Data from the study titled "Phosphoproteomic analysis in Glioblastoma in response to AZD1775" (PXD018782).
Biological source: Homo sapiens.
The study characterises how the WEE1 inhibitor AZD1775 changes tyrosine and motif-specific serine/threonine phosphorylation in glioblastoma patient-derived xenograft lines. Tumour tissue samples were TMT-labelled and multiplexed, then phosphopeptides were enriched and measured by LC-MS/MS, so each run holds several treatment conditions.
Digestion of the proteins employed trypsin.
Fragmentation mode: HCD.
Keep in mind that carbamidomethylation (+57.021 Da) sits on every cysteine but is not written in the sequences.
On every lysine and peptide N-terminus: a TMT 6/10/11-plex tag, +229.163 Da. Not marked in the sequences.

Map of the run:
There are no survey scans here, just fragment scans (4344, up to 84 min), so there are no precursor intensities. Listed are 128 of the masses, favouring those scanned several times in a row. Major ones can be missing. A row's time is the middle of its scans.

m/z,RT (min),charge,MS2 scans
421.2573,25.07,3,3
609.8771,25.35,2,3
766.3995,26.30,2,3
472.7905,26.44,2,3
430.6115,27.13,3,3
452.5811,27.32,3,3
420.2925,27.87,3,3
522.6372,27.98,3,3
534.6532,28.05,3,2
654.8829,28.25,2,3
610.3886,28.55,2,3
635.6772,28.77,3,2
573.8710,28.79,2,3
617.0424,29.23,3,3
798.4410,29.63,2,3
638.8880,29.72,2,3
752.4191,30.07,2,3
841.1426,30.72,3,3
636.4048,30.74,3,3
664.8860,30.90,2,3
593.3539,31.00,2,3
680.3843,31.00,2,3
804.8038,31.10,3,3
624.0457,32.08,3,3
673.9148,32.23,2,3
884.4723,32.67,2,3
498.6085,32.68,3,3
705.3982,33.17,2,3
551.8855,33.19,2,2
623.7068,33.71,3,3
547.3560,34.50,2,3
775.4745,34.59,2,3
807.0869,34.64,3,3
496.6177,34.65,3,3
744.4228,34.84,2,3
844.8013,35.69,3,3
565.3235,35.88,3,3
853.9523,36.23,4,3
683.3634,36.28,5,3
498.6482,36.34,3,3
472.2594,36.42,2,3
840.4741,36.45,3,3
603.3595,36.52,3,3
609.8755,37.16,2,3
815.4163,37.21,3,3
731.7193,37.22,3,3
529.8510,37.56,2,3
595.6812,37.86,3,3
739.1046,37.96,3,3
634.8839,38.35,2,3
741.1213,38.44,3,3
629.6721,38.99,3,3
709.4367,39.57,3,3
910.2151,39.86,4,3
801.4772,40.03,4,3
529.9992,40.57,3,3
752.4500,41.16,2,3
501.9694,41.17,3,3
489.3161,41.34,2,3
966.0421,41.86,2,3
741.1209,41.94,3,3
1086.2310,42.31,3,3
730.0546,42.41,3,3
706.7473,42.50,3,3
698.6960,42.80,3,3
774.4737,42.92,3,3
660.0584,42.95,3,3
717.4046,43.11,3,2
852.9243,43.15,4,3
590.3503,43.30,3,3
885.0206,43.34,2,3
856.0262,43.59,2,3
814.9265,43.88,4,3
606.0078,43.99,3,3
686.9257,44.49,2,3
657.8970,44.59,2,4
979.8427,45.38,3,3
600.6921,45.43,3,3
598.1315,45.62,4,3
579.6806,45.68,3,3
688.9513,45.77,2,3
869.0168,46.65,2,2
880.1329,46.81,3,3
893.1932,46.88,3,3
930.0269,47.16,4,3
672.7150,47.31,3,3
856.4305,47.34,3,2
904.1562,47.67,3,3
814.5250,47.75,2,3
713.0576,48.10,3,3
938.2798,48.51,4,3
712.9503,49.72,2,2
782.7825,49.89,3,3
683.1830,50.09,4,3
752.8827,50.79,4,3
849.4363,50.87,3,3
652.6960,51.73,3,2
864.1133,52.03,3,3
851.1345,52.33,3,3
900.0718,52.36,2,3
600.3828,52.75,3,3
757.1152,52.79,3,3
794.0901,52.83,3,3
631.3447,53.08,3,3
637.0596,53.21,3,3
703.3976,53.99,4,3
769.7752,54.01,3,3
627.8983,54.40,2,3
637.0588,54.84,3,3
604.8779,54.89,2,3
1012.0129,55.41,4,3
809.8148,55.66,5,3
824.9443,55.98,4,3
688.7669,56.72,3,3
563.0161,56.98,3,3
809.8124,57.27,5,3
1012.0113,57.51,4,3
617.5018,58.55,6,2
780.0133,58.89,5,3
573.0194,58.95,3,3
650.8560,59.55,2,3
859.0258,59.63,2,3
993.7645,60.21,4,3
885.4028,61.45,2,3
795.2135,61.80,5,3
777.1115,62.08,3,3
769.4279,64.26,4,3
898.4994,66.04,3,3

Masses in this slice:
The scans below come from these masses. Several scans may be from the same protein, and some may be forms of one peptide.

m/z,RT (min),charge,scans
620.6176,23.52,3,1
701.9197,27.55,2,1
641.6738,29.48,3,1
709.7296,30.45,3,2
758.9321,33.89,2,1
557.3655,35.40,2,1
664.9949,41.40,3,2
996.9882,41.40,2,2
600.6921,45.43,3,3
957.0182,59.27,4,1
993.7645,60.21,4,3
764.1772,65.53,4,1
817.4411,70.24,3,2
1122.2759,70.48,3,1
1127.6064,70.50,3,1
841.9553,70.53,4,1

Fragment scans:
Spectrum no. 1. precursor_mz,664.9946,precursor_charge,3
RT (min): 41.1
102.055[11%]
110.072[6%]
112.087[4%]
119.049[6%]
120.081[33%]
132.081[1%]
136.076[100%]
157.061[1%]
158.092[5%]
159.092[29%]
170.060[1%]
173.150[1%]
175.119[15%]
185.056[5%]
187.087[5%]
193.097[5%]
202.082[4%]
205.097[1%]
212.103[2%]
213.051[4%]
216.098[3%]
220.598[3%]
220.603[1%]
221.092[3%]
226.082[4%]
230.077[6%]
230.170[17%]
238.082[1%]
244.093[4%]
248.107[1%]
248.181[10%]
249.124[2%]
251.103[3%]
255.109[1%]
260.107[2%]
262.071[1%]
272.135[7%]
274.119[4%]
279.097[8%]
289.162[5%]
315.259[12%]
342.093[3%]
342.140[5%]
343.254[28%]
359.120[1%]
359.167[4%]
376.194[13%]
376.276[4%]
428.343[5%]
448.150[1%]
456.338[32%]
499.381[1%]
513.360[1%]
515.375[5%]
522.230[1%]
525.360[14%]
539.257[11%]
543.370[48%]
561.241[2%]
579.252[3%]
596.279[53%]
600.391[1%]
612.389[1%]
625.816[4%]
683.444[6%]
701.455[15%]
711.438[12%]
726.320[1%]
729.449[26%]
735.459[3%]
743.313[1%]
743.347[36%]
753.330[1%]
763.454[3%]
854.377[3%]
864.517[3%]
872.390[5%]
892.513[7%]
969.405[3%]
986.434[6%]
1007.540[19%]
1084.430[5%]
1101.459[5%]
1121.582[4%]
Assignments: y1 +R at 175.12; y2 +N at 289.16; y3 +S at 376.19; y4 +Y at 539.26; y5 +G at 596.28; y6 +F at 743.35; y7 +E at 872.39; y8 +N at 986.43; y9 +D at 1101.46; b1 +L at 343.25; b2 +I at 456.34; b3 +S at 543.37; b4 +W at 729.45; b5 +Y at 892.51; b6 +D at 1007.54; b7 +N at 1121.58; y1-NH3 at 158.09; y2-NH3 at 272.14; y3-NH3 at 359.17; y4-NH3 at 522.23; y5-NH3 at 579.25; y6-NH3 at 726.32; y7-H2O at 854.38; y8-NH3 at 969.41; y9-NH3 at 1084.43; b3-H2O at 525.36; b4-H2O at 711.44; a1 at 315.26; a2 at 428.34; a3 at 515.38; a4 at 701.46; a5 at 864.52; internal-GY-CO at 193.10; internal-SN at 202.08; internal-FG at 205.10; internal-NE-CO at 216.10; internal-GY at 221.09; internal-NE-H2O at 226.08; internal-DN at 230.08; internal-NE at 244.09; internal-YS at 251.10; internal-SW at 274.12; internal-YD at 279.10; internal-DNE at 359.12; E immonium at 102.06; R-NH3 immonium at 112.09; F immonium at 120.08; Y immonium at 136.08; W immonium at 159.09; intact tag at 230.17
Best hit: LISWYDNEFGYSNR [0.99]
Protein: Glyceraldehyde-3-phosphate dehydrogenase (GAPDH, P04406)

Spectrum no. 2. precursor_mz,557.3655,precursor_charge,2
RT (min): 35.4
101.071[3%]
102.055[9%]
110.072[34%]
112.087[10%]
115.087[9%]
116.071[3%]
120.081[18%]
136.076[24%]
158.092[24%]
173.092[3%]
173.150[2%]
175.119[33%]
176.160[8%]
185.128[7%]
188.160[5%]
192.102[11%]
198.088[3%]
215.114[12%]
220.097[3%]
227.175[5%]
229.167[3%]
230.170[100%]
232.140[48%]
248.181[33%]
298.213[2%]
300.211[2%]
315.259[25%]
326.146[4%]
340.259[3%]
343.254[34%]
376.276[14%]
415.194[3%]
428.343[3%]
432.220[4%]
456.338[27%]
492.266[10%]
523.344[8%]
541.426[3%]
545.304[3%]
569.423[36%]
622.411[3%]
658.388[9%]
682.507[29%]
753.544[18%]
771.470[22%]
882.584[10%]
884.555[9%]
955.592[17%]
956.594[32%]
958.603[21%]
Assignments: y1 +R at 175.12; y2 +G at 232.14; y4 +AE at 432.22; y5 +L at 545.30; y6 +L at 658.39; y7 +I at 771.47; b1 +I at 343.25; b2 +I at 456.34; b3 +L at 569.42; b4 +L at 682.51; b5 +A at 753.54; b6 +E at 882.58; y1-NH3 at 158.09; y2-NH3 at 215.11; y4-NH3 at 415.19; a1 at 315.26; a2 at 428.34; a3 at 541.43; internal-LA at 185.13; internal-IL at 227.18; internal-LLA at 298.21; internal-ILL at 340.26; E immonium at 102.06; R-NH3 immonium at 112.09; intact tag at 230.17
Best hit: IILLAEGR [0.99]
Protein: Adenosylhomocysteinase (AHCY, P23526)

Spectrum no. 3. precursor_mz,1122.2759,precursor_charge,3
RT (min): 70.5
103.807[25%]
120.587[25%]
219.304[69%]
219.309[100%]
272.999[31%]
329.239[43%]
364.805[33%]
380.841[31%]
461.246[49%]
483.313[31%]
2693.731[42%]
Assignments: y5 at 461.25; b1 +V at 329.24; b3 +PG at 483.31
Best hit: VPGPVQQALQSAEMSLDEIEQVILVGGATR [0.60] or anything else [0.40]
Protein: Hypoxia up-regulated protein 1 (HYOU1, Q9Y4L1), if the peptide is right

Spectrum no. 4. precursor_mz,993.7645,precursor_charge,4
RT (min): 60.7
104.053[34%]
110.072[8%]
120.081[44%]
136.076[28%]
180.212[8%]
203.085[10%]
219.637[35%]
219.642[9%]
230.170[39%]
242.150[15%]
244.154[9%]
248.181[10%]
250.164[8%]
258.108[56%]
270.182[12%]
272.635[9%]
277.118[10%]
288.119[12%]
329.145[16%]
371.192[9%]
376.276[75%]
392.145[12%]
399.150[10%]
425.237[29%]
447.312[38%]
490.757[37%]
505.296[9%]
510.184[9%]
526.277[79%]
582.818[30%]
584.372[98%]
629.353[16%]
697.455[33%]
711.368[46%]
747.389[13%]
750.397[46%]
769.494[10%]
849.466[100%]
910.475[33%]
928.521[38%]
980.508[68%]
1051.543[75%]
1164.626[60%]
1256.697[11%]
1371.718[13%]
Assignments: y1 +K at 376.28; y2 +A at 447.31; y3 +H at 584.37; y4 +I at 697.46; y6 +CA at 928.52; y9 +TNL at 1256.70; y10 +D at 1371.72; b2 +FQ at 505.30; b5 +SSA at 750.40; b6 +V at 849.47; b7 +M at 980.51; b8 +A at 1051.54; b9 +L at 1164.63; internal-MA at 203.09; internal-LQ at 242.15; internal-QE at 258.11; internal-LVG at 270.18; internal-FE at 277.12; internal-EAS at 288.12; internal-QEA at 329.15; internal-LQE at 371.19; internal-FED at 392.15; M immonium at 104.05; H immonium at 110.07; F immonium at 120.08; Y immonium at 136.08; intact tag at 230.17
Best hit: FQSSAVMALQEASEAYLVGLFEDTNLCAIHAK [0.90]
Protein: Histone H3.2 (H3C15, Q71DI3)

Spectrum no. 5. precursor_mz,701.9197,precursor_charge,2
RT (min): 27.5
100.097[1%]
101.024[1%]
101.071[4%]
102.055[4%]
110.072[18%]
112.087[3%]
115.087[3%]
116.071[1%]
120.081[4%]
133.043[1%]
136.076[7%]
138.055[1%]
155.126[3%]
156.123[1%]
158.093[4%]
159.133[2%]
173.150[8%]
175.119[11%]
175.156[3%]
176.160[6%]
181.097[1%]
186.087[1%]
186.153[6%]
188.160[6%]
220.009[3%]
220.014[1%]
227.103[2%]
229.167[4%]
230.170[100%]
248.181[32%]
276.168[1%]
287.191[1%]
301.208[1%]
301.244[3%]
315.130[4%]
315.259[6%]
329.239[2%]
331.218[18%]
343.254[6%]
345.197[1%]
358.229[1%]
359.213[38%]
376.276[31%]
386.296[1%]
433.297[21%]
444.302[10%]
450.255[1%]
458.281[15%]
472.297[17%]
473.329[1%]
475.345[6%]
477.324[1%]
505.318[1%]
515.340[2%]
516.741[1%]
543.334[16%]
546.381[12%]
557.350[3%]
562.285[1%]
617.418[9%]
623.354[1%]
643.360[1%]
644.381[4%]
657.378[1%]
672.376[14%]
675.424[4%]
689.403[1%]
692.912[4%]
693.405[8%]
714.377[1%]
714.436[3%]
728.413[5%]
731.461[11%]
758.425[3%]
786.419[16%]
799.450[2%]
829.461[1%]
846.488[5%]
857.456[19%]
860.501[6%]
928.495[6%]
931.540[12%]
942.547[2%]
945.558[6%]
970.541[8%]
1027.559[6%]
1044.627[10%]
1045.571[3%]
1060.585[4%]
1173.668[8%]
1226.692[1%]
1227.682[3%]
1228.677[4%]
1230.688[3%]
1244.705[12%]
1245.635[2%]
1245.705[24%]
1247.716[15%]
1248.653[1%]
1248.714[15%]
Assignments: y1 +K at 376.28; y2 +G at 433.30; y3 +L at 546.38; y4 +A at 617.42; y5 +N at 731.46; y6 +E at 860.50; y7 +A at 931.54; y8 +I at 1044.63; b1 +E at 359.21; b2 +I at 472.30; b3 +A at 543.33; b4 +E at 672.38; b5 +N at 786.42; b6 +A at 857.46; b7 +L at 970.54; b8 +G at 1027.56; y5-NH3 at 714.44; a1 at 331.22; a2 at 444.30; a3 at 515.34; a4 at 644.38; a5 at 758.43; a6 at 829.46; a7 at 942.55; prec-H2O(2+) at 692.91; prec-NH3(2+) at 693.41; internal-AEN at 315.13; E immonium at 102.06; intact tag at 230.17
Best hit: EIAENALGK [0.99]
Protein: Heterogeneous nuclear ribonucleoprotein H3 (HNRNPH3, P31942)

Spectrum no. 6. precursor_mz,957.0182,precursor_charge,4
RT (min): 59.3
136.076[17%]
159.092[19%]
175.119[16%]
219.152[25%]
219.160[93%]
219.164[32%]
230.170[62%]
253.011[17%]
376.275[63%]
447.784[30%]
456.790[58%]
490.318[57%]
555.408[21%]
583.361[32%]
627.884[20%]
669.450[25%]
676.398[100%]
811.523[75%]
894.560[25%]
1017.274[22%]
Assignments: y1 +K at 376.28; y2 +N at 490.32; y3 +W at 676.40; b3 +VIL at 555.41; b4 +N at 669.45; b6 +AA at 811.52; b7-H2O at 894.56; W immonium at 159.09; intact tag at 230.17
Best hit: VILNAATLTGAMDVALGSGATGVFTNSSWLWNK at M+1 [0.50] or VILNAATLTGAMDVALGSGATGVFTN[Deamidated]SSWLWNK [0.10] or anything else [0.40]
Protein: Cytosol aminopeptidase (LAP3, P28838), if the peptide is right

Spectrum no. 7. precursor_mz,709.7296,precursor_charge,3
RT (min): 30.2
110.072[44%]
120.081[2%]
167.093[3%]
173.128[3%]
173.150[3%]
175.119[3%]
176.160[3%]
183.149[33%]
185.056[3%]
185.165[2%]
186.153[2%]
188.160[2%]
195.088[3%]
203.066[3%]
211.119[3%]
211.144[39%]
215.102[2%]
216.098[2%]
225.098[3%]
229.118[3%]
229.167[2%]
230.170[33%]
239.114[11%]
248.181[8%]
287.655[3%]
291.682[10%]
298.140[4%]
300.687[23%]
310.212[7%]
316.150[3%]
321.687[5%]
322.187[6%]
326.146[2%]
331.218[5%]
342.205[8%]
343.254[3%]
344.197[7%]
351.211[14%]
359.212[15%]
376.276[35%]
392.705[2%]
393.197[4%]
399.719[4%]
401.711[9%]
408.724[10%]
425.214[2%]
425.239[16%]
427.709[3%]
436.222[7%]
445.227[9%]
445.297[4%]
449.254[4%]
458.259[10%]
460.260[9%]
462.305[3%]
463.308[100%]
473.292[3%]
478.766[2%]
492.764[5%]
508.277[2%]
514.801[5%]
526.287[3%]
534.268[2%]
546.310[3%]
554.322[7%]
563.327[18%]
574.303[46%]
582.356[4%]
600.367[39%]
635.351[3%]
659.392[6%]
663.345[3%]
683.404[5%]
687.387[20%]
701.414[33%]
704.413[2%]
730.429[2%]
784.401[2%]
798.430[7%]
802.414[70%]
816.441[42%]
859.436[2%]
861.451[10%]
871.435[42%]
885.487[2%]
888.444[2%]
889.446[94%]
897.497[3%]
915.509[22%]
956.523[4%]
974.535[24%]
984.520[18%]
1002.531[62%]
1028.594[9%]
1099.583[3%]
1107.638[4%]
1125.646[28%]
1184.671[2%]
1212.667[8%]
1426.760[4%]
Assignments: y1 +K at 376.28; y2 +S at 463.31; y3 +H at 600.37; y3(2+) at 300.69; y4 +T at 701.41; y4(2+) at 351.21; y5 +D at 816.44; y5(2+) at 408.72; y6 +V at 915.51; y6(2+) at 458.26; y7 +L at 1028.59; y7(2+) at 514.80; y8 +P at 1125.65; y8(2+) at 563.33; b1 +E at 359.21; b2 +T at 460.26; b3 +N at 574.30; b4 +L at 687.39; b5 +D at 802.41; b6 +S at 889.45; b7 +L at 1002.53; b8 +P at 1099.58; b9 +L at 1212.67; b11 +VD at 1426.76; y2-H2O at 445.30; y3-H2O at 582.36; y3-H2O(2+) at 291.68; y4-H2O at 683.40; y4-H2O(2+) at 342.21; y5-H2O at 798.43; y5-H2O(2+) at 399.72; y6-H2O at 897.50; y6-H2O(2+) at 449.25; y8-H2O at 1107.64; y8-H2O(2+) at 554.32; b5-H2O at 784.40; b6-H2O at 871.44; b7-H2O at 984.52; a1 at 331.22; a3 at 546.31; a4 at 659.39; a6 at 861.45; a7 at 974.54; a9 at 1184.67; internal-LP-CO at 183.15; internal-DS-H2O at 185.06; internal-DS at 203.07; internal-TH-CO at 211.12; internal-LP at 211.14; internal-VD at 215.10; internal-TN at 216.10; internal-HS at 225.10; internal-LD at 229.12; internal-TH at 239.11; internal-LDS-H2O at 298.14; internal-PLV at 310.21; internal-LDS at 316.15; internal-THS at 326.15; internal-PLVD at 425.24; internal-PLVDT at 526.29; internal-PLVDTH at 663.35; H immonium at 110.07; intact tag at 230.17
Best hit: ETNLDSLPLVDTHSK [0.99]
Protein: Vimentin (VIM, P08670)

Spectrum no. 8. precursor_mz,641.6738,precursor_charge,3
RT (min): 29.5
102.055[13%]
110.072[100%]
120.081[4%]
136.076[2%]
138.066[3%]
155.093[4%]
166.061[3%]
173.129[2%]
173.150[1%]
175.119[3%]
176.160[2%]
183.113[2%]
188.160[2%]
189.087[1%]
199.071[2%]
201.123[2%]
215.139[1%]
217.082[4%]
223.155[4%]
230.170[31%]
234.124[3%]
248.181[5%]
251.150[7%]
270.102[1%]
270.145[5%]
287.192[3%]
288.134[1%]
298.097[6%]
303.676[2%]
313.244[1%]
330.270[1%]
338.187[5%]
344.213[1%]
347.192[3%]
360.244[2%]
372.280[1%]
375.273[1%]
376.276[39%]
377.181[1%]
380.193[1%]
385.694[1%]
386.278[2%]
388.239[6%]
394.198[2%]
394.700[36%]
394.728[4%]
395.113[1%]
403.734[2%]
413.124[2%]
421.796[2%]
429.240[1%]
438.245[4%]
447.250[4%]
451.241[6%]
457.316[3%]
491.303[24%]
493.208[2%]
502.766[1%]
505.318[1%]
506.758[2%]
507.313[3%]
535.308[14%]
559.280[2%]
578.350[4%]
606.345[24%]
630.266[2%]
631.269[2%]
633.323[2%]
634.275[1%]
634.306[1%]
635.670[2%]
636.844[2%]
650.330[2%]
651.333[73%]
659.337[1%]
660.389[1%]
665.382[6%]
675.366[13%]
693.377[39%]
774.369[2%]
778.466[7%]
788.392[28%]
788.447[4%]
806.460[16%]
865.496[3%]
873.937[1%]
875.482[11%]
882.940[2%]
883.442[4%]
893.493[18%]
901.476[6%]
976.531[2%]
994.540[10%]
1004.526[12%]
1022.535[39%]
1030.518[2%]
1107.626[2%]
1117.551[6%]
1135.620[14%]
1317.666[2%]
Assignments: y1 +K at 376.28; y2 +D at 491.30; y3 +C at 651.33; y4 +H at 788.39; y4(2+) at 394.70; y5 +L at 901.48; y5(2+) at 451.24; y6 +E at 1030.52; y7 +S at 1117.55; y7(2+) at 559.28; y9 +SL at 1317.67; y9(2+) at 659.34; b3 +TFQ at 606.35; b4 +S at 693.38; b5 +L at 806.46; b6 +S at 893.49; b7 +E at 1022.54; b8 +L at 1135.62; b9(2+) +H at 636.84; b11(2+) +CD at 774.37; y3-H2O at 633.32; y3-NH3 at 634.31; y4-H2O(2+) at 385.69; y6-H2O(2+) at 506.76; y9-H2O(2+) at 650.33; b4-H2O at 675.37; b5-H2O at 788.45; b6-H2O at 875.48; b7-H2O at 1004.53; a3 at 578.35; a4 at 665.38; a5 at 778.47; a6 at 865.50; a7 at 994.54; a8 at 1107.63; prec-H2O(3+) at 635.67; internal-SL-CO at 173.13; internal-SL-H2O at 183.11; internal-SE-CO at 189.09; internal-SE-H2O at 199.07; internal-SL at 201.12; internal-SE at 217.08; internal-LH-CO at 223.16; internal-LH at 251.15; internal-HC-CO at 270.10; internal-HC at 298.10; internal-ELH at 380.19; internal-HCD at 413.12; E immonium at 102.06; H immonium at 110.07; F immonium at 120.08; intact tag at 230.17
Best hit: TFQSLSELHCDK [0.65] or TFSQLSELHCDK [0.10] or anything else [0.25]

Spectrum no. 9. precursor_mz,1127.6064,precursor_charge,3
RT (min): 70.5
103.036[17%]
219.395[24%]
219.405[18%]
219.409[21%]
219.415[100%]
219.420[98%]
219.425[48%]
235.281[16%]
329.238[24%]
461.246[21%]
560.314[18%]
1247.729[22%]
Assignments: y5 at 461.25; y6 +V at 560.31; b1 +V at 329.24; b10 at 1247.73
Best hit: VPGPVQQALQSAEM[Oxidation]SLDEIEQVILVGGATR [0.60] or anything else [0.40]
Protein: Hypoxia up-regulated protein 1 (HYOU1, Q9Y4L1), if the peptide is right

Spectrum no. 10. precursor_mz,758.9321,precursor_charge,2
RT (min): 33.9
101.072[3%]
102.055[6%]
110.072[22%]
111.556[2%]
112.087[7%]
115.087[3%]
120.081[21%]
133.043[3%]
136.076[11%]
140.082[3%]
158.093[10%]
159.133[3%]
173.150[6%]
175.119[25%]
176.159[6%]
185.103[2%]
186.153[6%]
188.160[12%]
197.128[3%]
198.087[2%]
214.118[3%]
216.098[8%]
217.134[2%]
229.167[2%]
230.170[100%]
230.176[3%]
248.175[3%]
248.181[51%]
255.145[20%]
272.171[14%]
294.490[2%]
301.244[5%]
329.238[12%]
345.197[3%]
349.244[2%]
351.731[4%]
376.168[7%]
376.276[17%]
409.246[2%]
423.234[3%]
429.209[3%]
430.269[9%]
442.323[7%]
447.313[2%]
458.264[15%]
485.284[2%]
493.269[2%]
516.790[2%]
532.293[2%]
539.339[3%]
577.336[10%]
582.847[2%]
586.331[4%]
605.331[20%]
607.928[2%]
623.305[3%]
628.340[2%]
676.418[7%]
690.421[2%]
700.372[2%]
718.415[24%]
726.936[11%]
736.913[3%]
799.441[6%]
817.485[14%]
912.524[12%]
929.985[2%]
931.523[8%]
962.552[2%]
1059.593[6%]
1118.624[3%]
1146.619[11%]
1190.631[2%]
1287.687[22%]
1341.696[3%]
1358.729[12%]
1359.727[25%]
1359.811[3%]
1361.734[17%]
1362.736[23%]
Assignments: y1 +R at 175.12; y2 +P at 272.17; y4 +NV at 485.28; y5 +T at 586.33; y6 +N at 700.37; y7 +V at 799.44; y8 +I at 912.52; y9 +F at 1059.59; y10 +M at 1190.63; b2 +PM at 458.26; b3 +F at 605.33; b4 +I at 718.42; b5 +V at 817.49; b6 +N at 931.52; b8 +TN at 1146.62; y1-NH3 at 158.09; y2-NH3 at 255.15; a2 at 430.27; a3 at 577.34; a4 at 690.42; a8 at 1118.62; internal-VNTN at 429.21; R-NH3 immonium at 112.09; F immonium at 120.08; intact tag at 230.17
Best hit: PMFIVNTNVPR [0.99]
Protein: Macrophage migration inhibitory factor (MIF, P14174)

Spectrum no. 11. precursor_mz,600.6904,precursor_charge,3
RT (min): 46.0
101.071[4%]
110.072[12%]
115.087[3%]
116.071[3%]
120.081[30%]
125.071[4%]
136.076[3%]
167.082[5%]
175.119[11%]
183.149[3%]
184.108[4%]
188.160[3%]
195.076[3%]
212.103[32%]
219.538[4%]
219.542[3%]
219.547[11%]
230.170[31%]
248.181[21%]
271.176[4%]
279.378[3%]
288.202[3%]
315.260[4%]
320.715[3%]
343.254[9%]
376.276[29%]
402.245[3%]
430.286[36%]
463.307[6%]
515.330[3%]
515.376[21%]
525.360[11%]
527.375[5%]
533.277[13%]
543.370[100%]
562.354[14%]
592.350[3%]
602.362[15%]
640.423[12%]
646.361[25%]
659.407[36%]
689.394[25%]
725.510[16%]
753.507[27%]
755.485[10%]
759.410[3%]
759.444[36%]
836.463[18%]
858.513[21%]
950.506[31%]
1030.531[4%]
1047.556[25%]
Assignments: y1 +R at 175.12; y2 +L at 288.20; y3 +N at 402.25; y4 +L at 515.33; y5 +S at 602.36; y6 +S at 689.39; y7 +F at 836.46; y8 +N at 950.51; y9 +P at 1047.56; b1 +I at 343.25; b2 +S at 430.29; b3 +L at 543.37; b4 +P at 640.42; b5 +L at 753.51; y2-NH3 at 271.18; y9-NH3 at 1030.53; b3-H2O at 525.36; a1 at 315.26; a3 at 515.38; a5 at 725.51; internal-PN-CO at 184.11; internal-PN at 212.10; F immonium at 120.08; intact tag at 230.17
Best hit: ISLPLPNFSSLNLR [0.99]
Protein: Vimentin (VIM, P08670)

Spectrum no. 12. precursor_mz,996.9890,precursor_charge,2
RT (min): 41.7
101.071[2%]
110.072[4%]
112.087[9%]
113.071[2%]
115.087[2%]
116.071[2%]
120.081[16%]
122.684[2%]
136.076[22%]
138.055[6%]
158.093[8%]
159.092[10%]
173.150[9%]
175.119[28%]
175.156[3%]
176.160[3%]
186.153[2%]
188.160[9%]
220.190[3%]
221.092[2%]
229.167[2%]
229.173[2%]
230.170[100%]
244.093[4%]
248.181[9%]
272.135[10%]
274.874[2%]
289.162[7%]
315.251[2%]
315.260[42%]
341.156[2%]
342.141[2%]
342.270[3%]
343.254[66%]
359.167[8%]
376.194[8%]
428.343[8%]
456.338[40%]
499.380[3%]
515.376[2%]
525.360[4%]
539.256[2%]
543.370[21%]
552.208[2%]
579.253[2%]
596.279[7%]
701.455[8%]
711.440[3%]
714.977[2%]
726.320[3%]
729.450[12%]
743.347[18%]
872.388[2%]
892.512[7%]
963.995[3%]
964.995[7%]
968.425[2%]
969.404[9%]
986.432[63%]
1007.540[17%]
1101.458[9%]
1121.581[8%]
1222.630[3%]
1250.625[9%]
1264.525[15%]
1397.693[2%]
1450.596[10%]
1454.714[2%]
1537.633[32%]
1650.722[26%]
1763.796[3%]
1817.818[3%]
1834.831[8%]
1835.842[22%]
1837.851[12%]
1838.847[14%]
The same neutral mass as scan 1, at another charge. The peaks in common include that scan's y2, y3, y4, y5, y6, y7, y8 and y9.
Assignments: y1 +R at 175.12; y2 +N at 289.16; y3 +S at 376.19; y4 +Y at 539.26; y5 +G at 596.28; y6 +F at 743.35; y7 +E at 872.39; y8 +N at 986.43; y9 +D at 1101.46; y10 +Y at 1264.53; y11 +W at 1450.60; y12 +S at 1537.63; y13 +I at 1650.72; b1 +L at 343.25; b2 +I at 456.34; b3 +S at 543.37; b4 +W at 729.45; b5 +Y at 892.51; b6 +D at 1007.54; b7 +N at 1121.58; b8 +E at 1250.63; b9 +F at 1397.69; b10 +G at 1454.71; y1-NH3 at 158.09; y2-NH3 at 272.14; y3-NH3 at 359.17; y5-NH3 at 579.25; y6-NH3 at 726.32; y8-H2O at 968.43; y8-NH3 at 969.40; b3-H2O at 525.36; b4-H2O at 711.44; a1 at 315.26; a2 at 428.34; a3 at 515.38; a4 at 701.46; a8 at 1222.63; internal-GY at 221.09; internal-NE at 244.09; internal-SWYD at 552.21; R-NH3 immonium at 112.09; F immonium at 120.08; Y immonium at 136.08; W immonium at 159.09; intact tag at 230.17
Best hit: LISWYDNEFGYSNR [0.99]
Protein: Glyceraldehyde-3-phosphate dehydrogenase (GAPDH, P04406)

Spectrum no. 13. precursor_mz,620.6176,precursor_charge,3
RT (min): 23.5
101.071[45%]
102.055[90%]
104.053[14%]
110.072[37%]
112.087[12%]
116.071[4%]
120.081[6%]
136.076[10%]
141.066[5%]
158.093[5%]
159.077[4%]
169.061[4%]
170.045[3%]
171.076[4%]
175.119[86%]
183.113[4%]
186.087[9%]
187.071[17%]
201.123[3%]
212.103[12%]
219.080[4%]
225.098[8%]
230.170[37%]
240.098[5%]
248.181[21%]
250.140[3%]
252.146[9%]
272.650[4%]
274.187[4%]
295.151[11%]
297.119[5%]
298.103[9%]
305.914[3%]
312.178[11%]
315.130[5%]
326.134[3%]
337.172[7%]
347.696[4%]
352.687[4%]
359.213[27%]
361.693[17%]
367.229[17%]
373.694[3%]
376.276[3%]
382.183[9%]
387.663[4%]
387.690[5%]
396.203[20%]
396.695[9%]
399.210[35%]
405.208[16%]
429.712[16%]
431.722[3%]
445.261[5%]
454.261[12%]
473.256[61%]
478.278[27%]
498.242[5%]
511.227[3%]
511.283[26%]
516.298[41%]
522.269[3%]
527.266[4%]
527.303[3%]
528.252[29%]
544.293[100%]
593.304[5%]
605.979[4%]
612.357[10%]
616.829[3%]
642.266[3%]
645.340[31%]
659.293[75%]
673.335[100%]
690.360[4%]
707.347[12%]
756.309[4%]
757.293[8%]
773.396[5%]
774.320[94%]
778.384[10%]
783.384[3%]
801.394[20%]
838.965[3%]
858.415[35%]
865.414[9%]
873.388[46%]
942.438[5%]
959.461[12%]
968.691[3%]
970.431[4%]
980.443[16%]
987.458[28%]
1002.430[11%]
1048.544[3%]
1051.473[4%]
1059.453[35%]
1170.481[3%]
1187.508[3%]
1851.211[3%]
Assignments: y1 +R at 175.12; y2 +H at 312.18; y3 +S at 399.21; y4 +E at 528.25; y5 +M at 659.29; y6 +D at 774.32; y6(2+) at 387.66; y7 +V at 873.39; y8 +E at 1002.43; y9 +G at 1059.45; y10 +Q at 1187.51; b1 +E at 359.21; b2 +N at 473.26; b3 +A at 544.29; b4 +E at 673.34; b5 +Q at 801.39; b6 +G at 858.42; b7 +E at 987.46; y1-NH3 at 158.09; y2-NH3 at 295.15; y3-NH3 at 382.18; y4-NH3 at 511.23; y5-NH3 at 642.27; y6-H2O at 756.31; y6-NH3 at 757.29; y10-NH3 at 1170.48; b3-NH3 at 527.27; b5-H2O at 783.38; b7-NH3 at 970.43; a2 at 445.26; a3 at 516.30; a4 at 645.34; a5 at 773.40; a7 at 959.46; internal-GE-CO at 159.08; internal-GE-H2O at 169.06; internal-NA at 186.09; internal-GE at 187.07; internal-SH at 225.10; internal-NAE-H2O at 297.12; internal-NAE at 315.13; Q immonium at 101.07; E immonium at 102.06; M immonium at 104.05; H immonium at 110.07; R-NH3 immonium at 112.09; intact tag at 230.17
Best hit: ENAEQGEVDMESHR [0.99]
Protein: CD99 antigen (CD99, P14209)

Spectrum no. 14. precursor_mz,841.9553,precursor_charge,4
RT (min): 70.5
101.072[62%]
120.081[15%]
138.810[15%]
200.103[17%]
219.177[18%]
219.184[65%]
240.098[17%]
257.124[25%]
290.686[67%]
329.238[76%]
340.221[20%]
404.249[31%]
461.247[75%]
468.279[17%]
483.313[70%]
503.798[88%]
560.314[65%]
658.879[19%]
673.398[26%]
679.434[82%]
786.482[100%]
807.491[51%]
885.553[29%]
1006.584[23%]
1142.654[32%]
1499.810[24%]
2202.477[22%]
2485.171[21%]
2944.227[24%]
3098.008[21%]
Assignments: y5 at 461.25; y6 +V at 560.31; y7 +L at 673.40; y8 +I at 786.48; y9 +V at 885.55; y11 +EQ at 1142.65; y14 +DEI at 1499.81; b1 +V at 329.24; b3 +PG at 483.31; b5 +PV at 679.43; b6 +Q at 807.49; b8 +QA at 1006.58; internal-QA at 200.10; internal-QQ at 257.12; Q immonium at 101.07
Best hit: VPGPVQQALQSAEMSLDEIEQVILVGGATR [0.90]
Protein: Hypoxia up-regulated protein 1 (HYOU1, Q9Y4L1)

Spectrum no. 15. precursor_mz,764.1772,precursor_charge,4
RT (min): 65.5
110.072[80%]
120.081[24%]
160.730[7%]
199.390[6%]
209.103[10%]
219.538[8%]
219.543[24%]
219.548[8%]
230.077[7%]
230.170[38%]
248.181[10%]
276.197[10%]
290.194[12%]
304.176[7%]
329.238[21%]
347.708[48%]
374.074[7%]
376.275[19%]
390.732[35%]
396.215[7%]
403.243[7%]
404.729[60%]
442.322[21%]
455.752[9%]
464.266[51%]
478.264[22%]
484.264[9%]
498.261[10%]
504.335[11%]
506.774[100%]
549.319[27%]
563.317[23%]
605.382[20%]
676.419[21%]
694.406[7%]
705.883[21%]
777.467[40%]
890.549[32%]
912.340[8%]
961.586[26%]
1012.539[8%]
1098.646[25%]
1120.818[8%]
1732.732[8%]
Assignments: y1 +K at 376.28; y2 +Q at 504.34; y3 +T at 605.38; y4 +A at 676.42; y5 +T at 777.47; y6 +I at 890.55; y7 +A at 961.59; y8 +H at 1098.65; b1 +V at 329.24; b2 +I at 442.32; b3(2+) +H at 290.19; b4 +D at 694.41; b4(2+) at 347.71; b5(2+) +N at 404.73; b6(2+) +F at 478.26; b7 +G at 1012.54; b7(2+) at 506.77; b8(2+) +I at 563.32; b11(2+) +VEG at 705.88; b5-NH3(2+) at 396.22; b7-NH3(2+) at 498.26; internal-HA at 209.10; internal-DN at 230.08; H immonium at 110.07; F immonium at 120.08; intact tag at 230.17
Best hit: VIHDNFGIVEGLMTTVHAITATQK [0.99]
Protein: Glyceraldehyde-3-phosphate dehydrogenase (GAPDH, P04406)

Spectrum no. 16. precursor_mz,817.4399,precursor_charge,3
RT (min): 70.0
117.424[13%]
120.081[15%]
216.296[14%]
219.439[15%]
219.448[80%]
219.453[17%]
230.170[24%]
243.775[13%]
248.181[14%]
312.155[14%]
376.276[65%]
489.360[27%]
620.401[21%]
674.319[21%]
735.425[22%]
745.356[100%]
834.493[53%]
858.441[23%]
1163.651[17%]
Assignments: y1 +K at 376.28; y2 +I at 489.36; y3 +M at 620.40; y4 +D at 735.43; y5 +V at 834.49; y8 +DTI at 1163.65; b4 at 674.32; b5 +A at 745.36; b6 +I at 858.44; intact tag at 230.17
Best hit: DAEEAISQTIDTIVDMIK [0.99]
Protein: Collagen alpha-1(VI) chain (COL6A1, P12109)

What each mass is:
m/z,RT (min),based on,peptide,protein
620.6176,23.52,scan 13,ENAEQGEVDMESHR,CD99
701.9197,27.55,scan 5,EIAENALGK,HNRNPH3
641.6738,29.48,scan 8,TFQSLSELHCDK (uncertain),-
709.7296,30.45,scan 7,ETNLDSLPLVDTHSK,VIM
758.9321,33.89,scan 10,PMFIVNTNVPR,MIF
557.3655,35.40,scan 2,IILLAEGR,AHCY
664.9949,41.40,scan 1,LISWYDNEFGYSNR,GAPDH
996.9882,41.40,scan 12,LISWYDNEFGYSNR,GAPDH
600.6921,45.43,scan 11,ISLPLPNFSSLNLR,VIM
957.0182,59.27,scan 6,VILNAATLTGAMDVALGSGATGVFTNSSWLWNK at M+1 (uncertain),"LAP3, if the peptide is right"
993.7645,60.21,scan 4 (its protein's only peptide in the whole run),FQSSAVMALQEASEAYLVGLFEDTNLCAIHAK,H3C15 (rests on one peptide)
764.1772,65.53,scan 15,VIHDNFGIVEGLMTTVHAITATQK,GAPDH
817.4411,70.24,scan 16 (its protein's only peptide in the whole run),DAEEAISQTIDTIVDMIK,COL6A1 (rests on one peptide)
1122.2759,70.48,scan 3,VPGPVQQALQSAEMSLDEIEQVILVGGATR (uncertain),"HYOU1, if the peptide is right"
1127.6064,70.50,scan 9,VPGPVQQALQSAEM[Oxidation]SLDEIEQVILVGGATR (uncertain),"HYOU1, if the peptide is right"
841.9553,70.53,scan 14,VPGPVQQALQSAEMSLDEIEQVILVGGATR,HYOU1

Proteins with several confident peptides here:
- Scans 1, 12 and 15: 2 peptides of Glyceraldehyde-3-phosphate dehydrogenase (GAPDH, P04406). These scans cover residues 163-186 and 310-323 of its 335 residues.
- Scans 7 and 11: 2 peptides of Vimentin (VIM, P08670). These scans cover residues 411-439 of its 466 residues.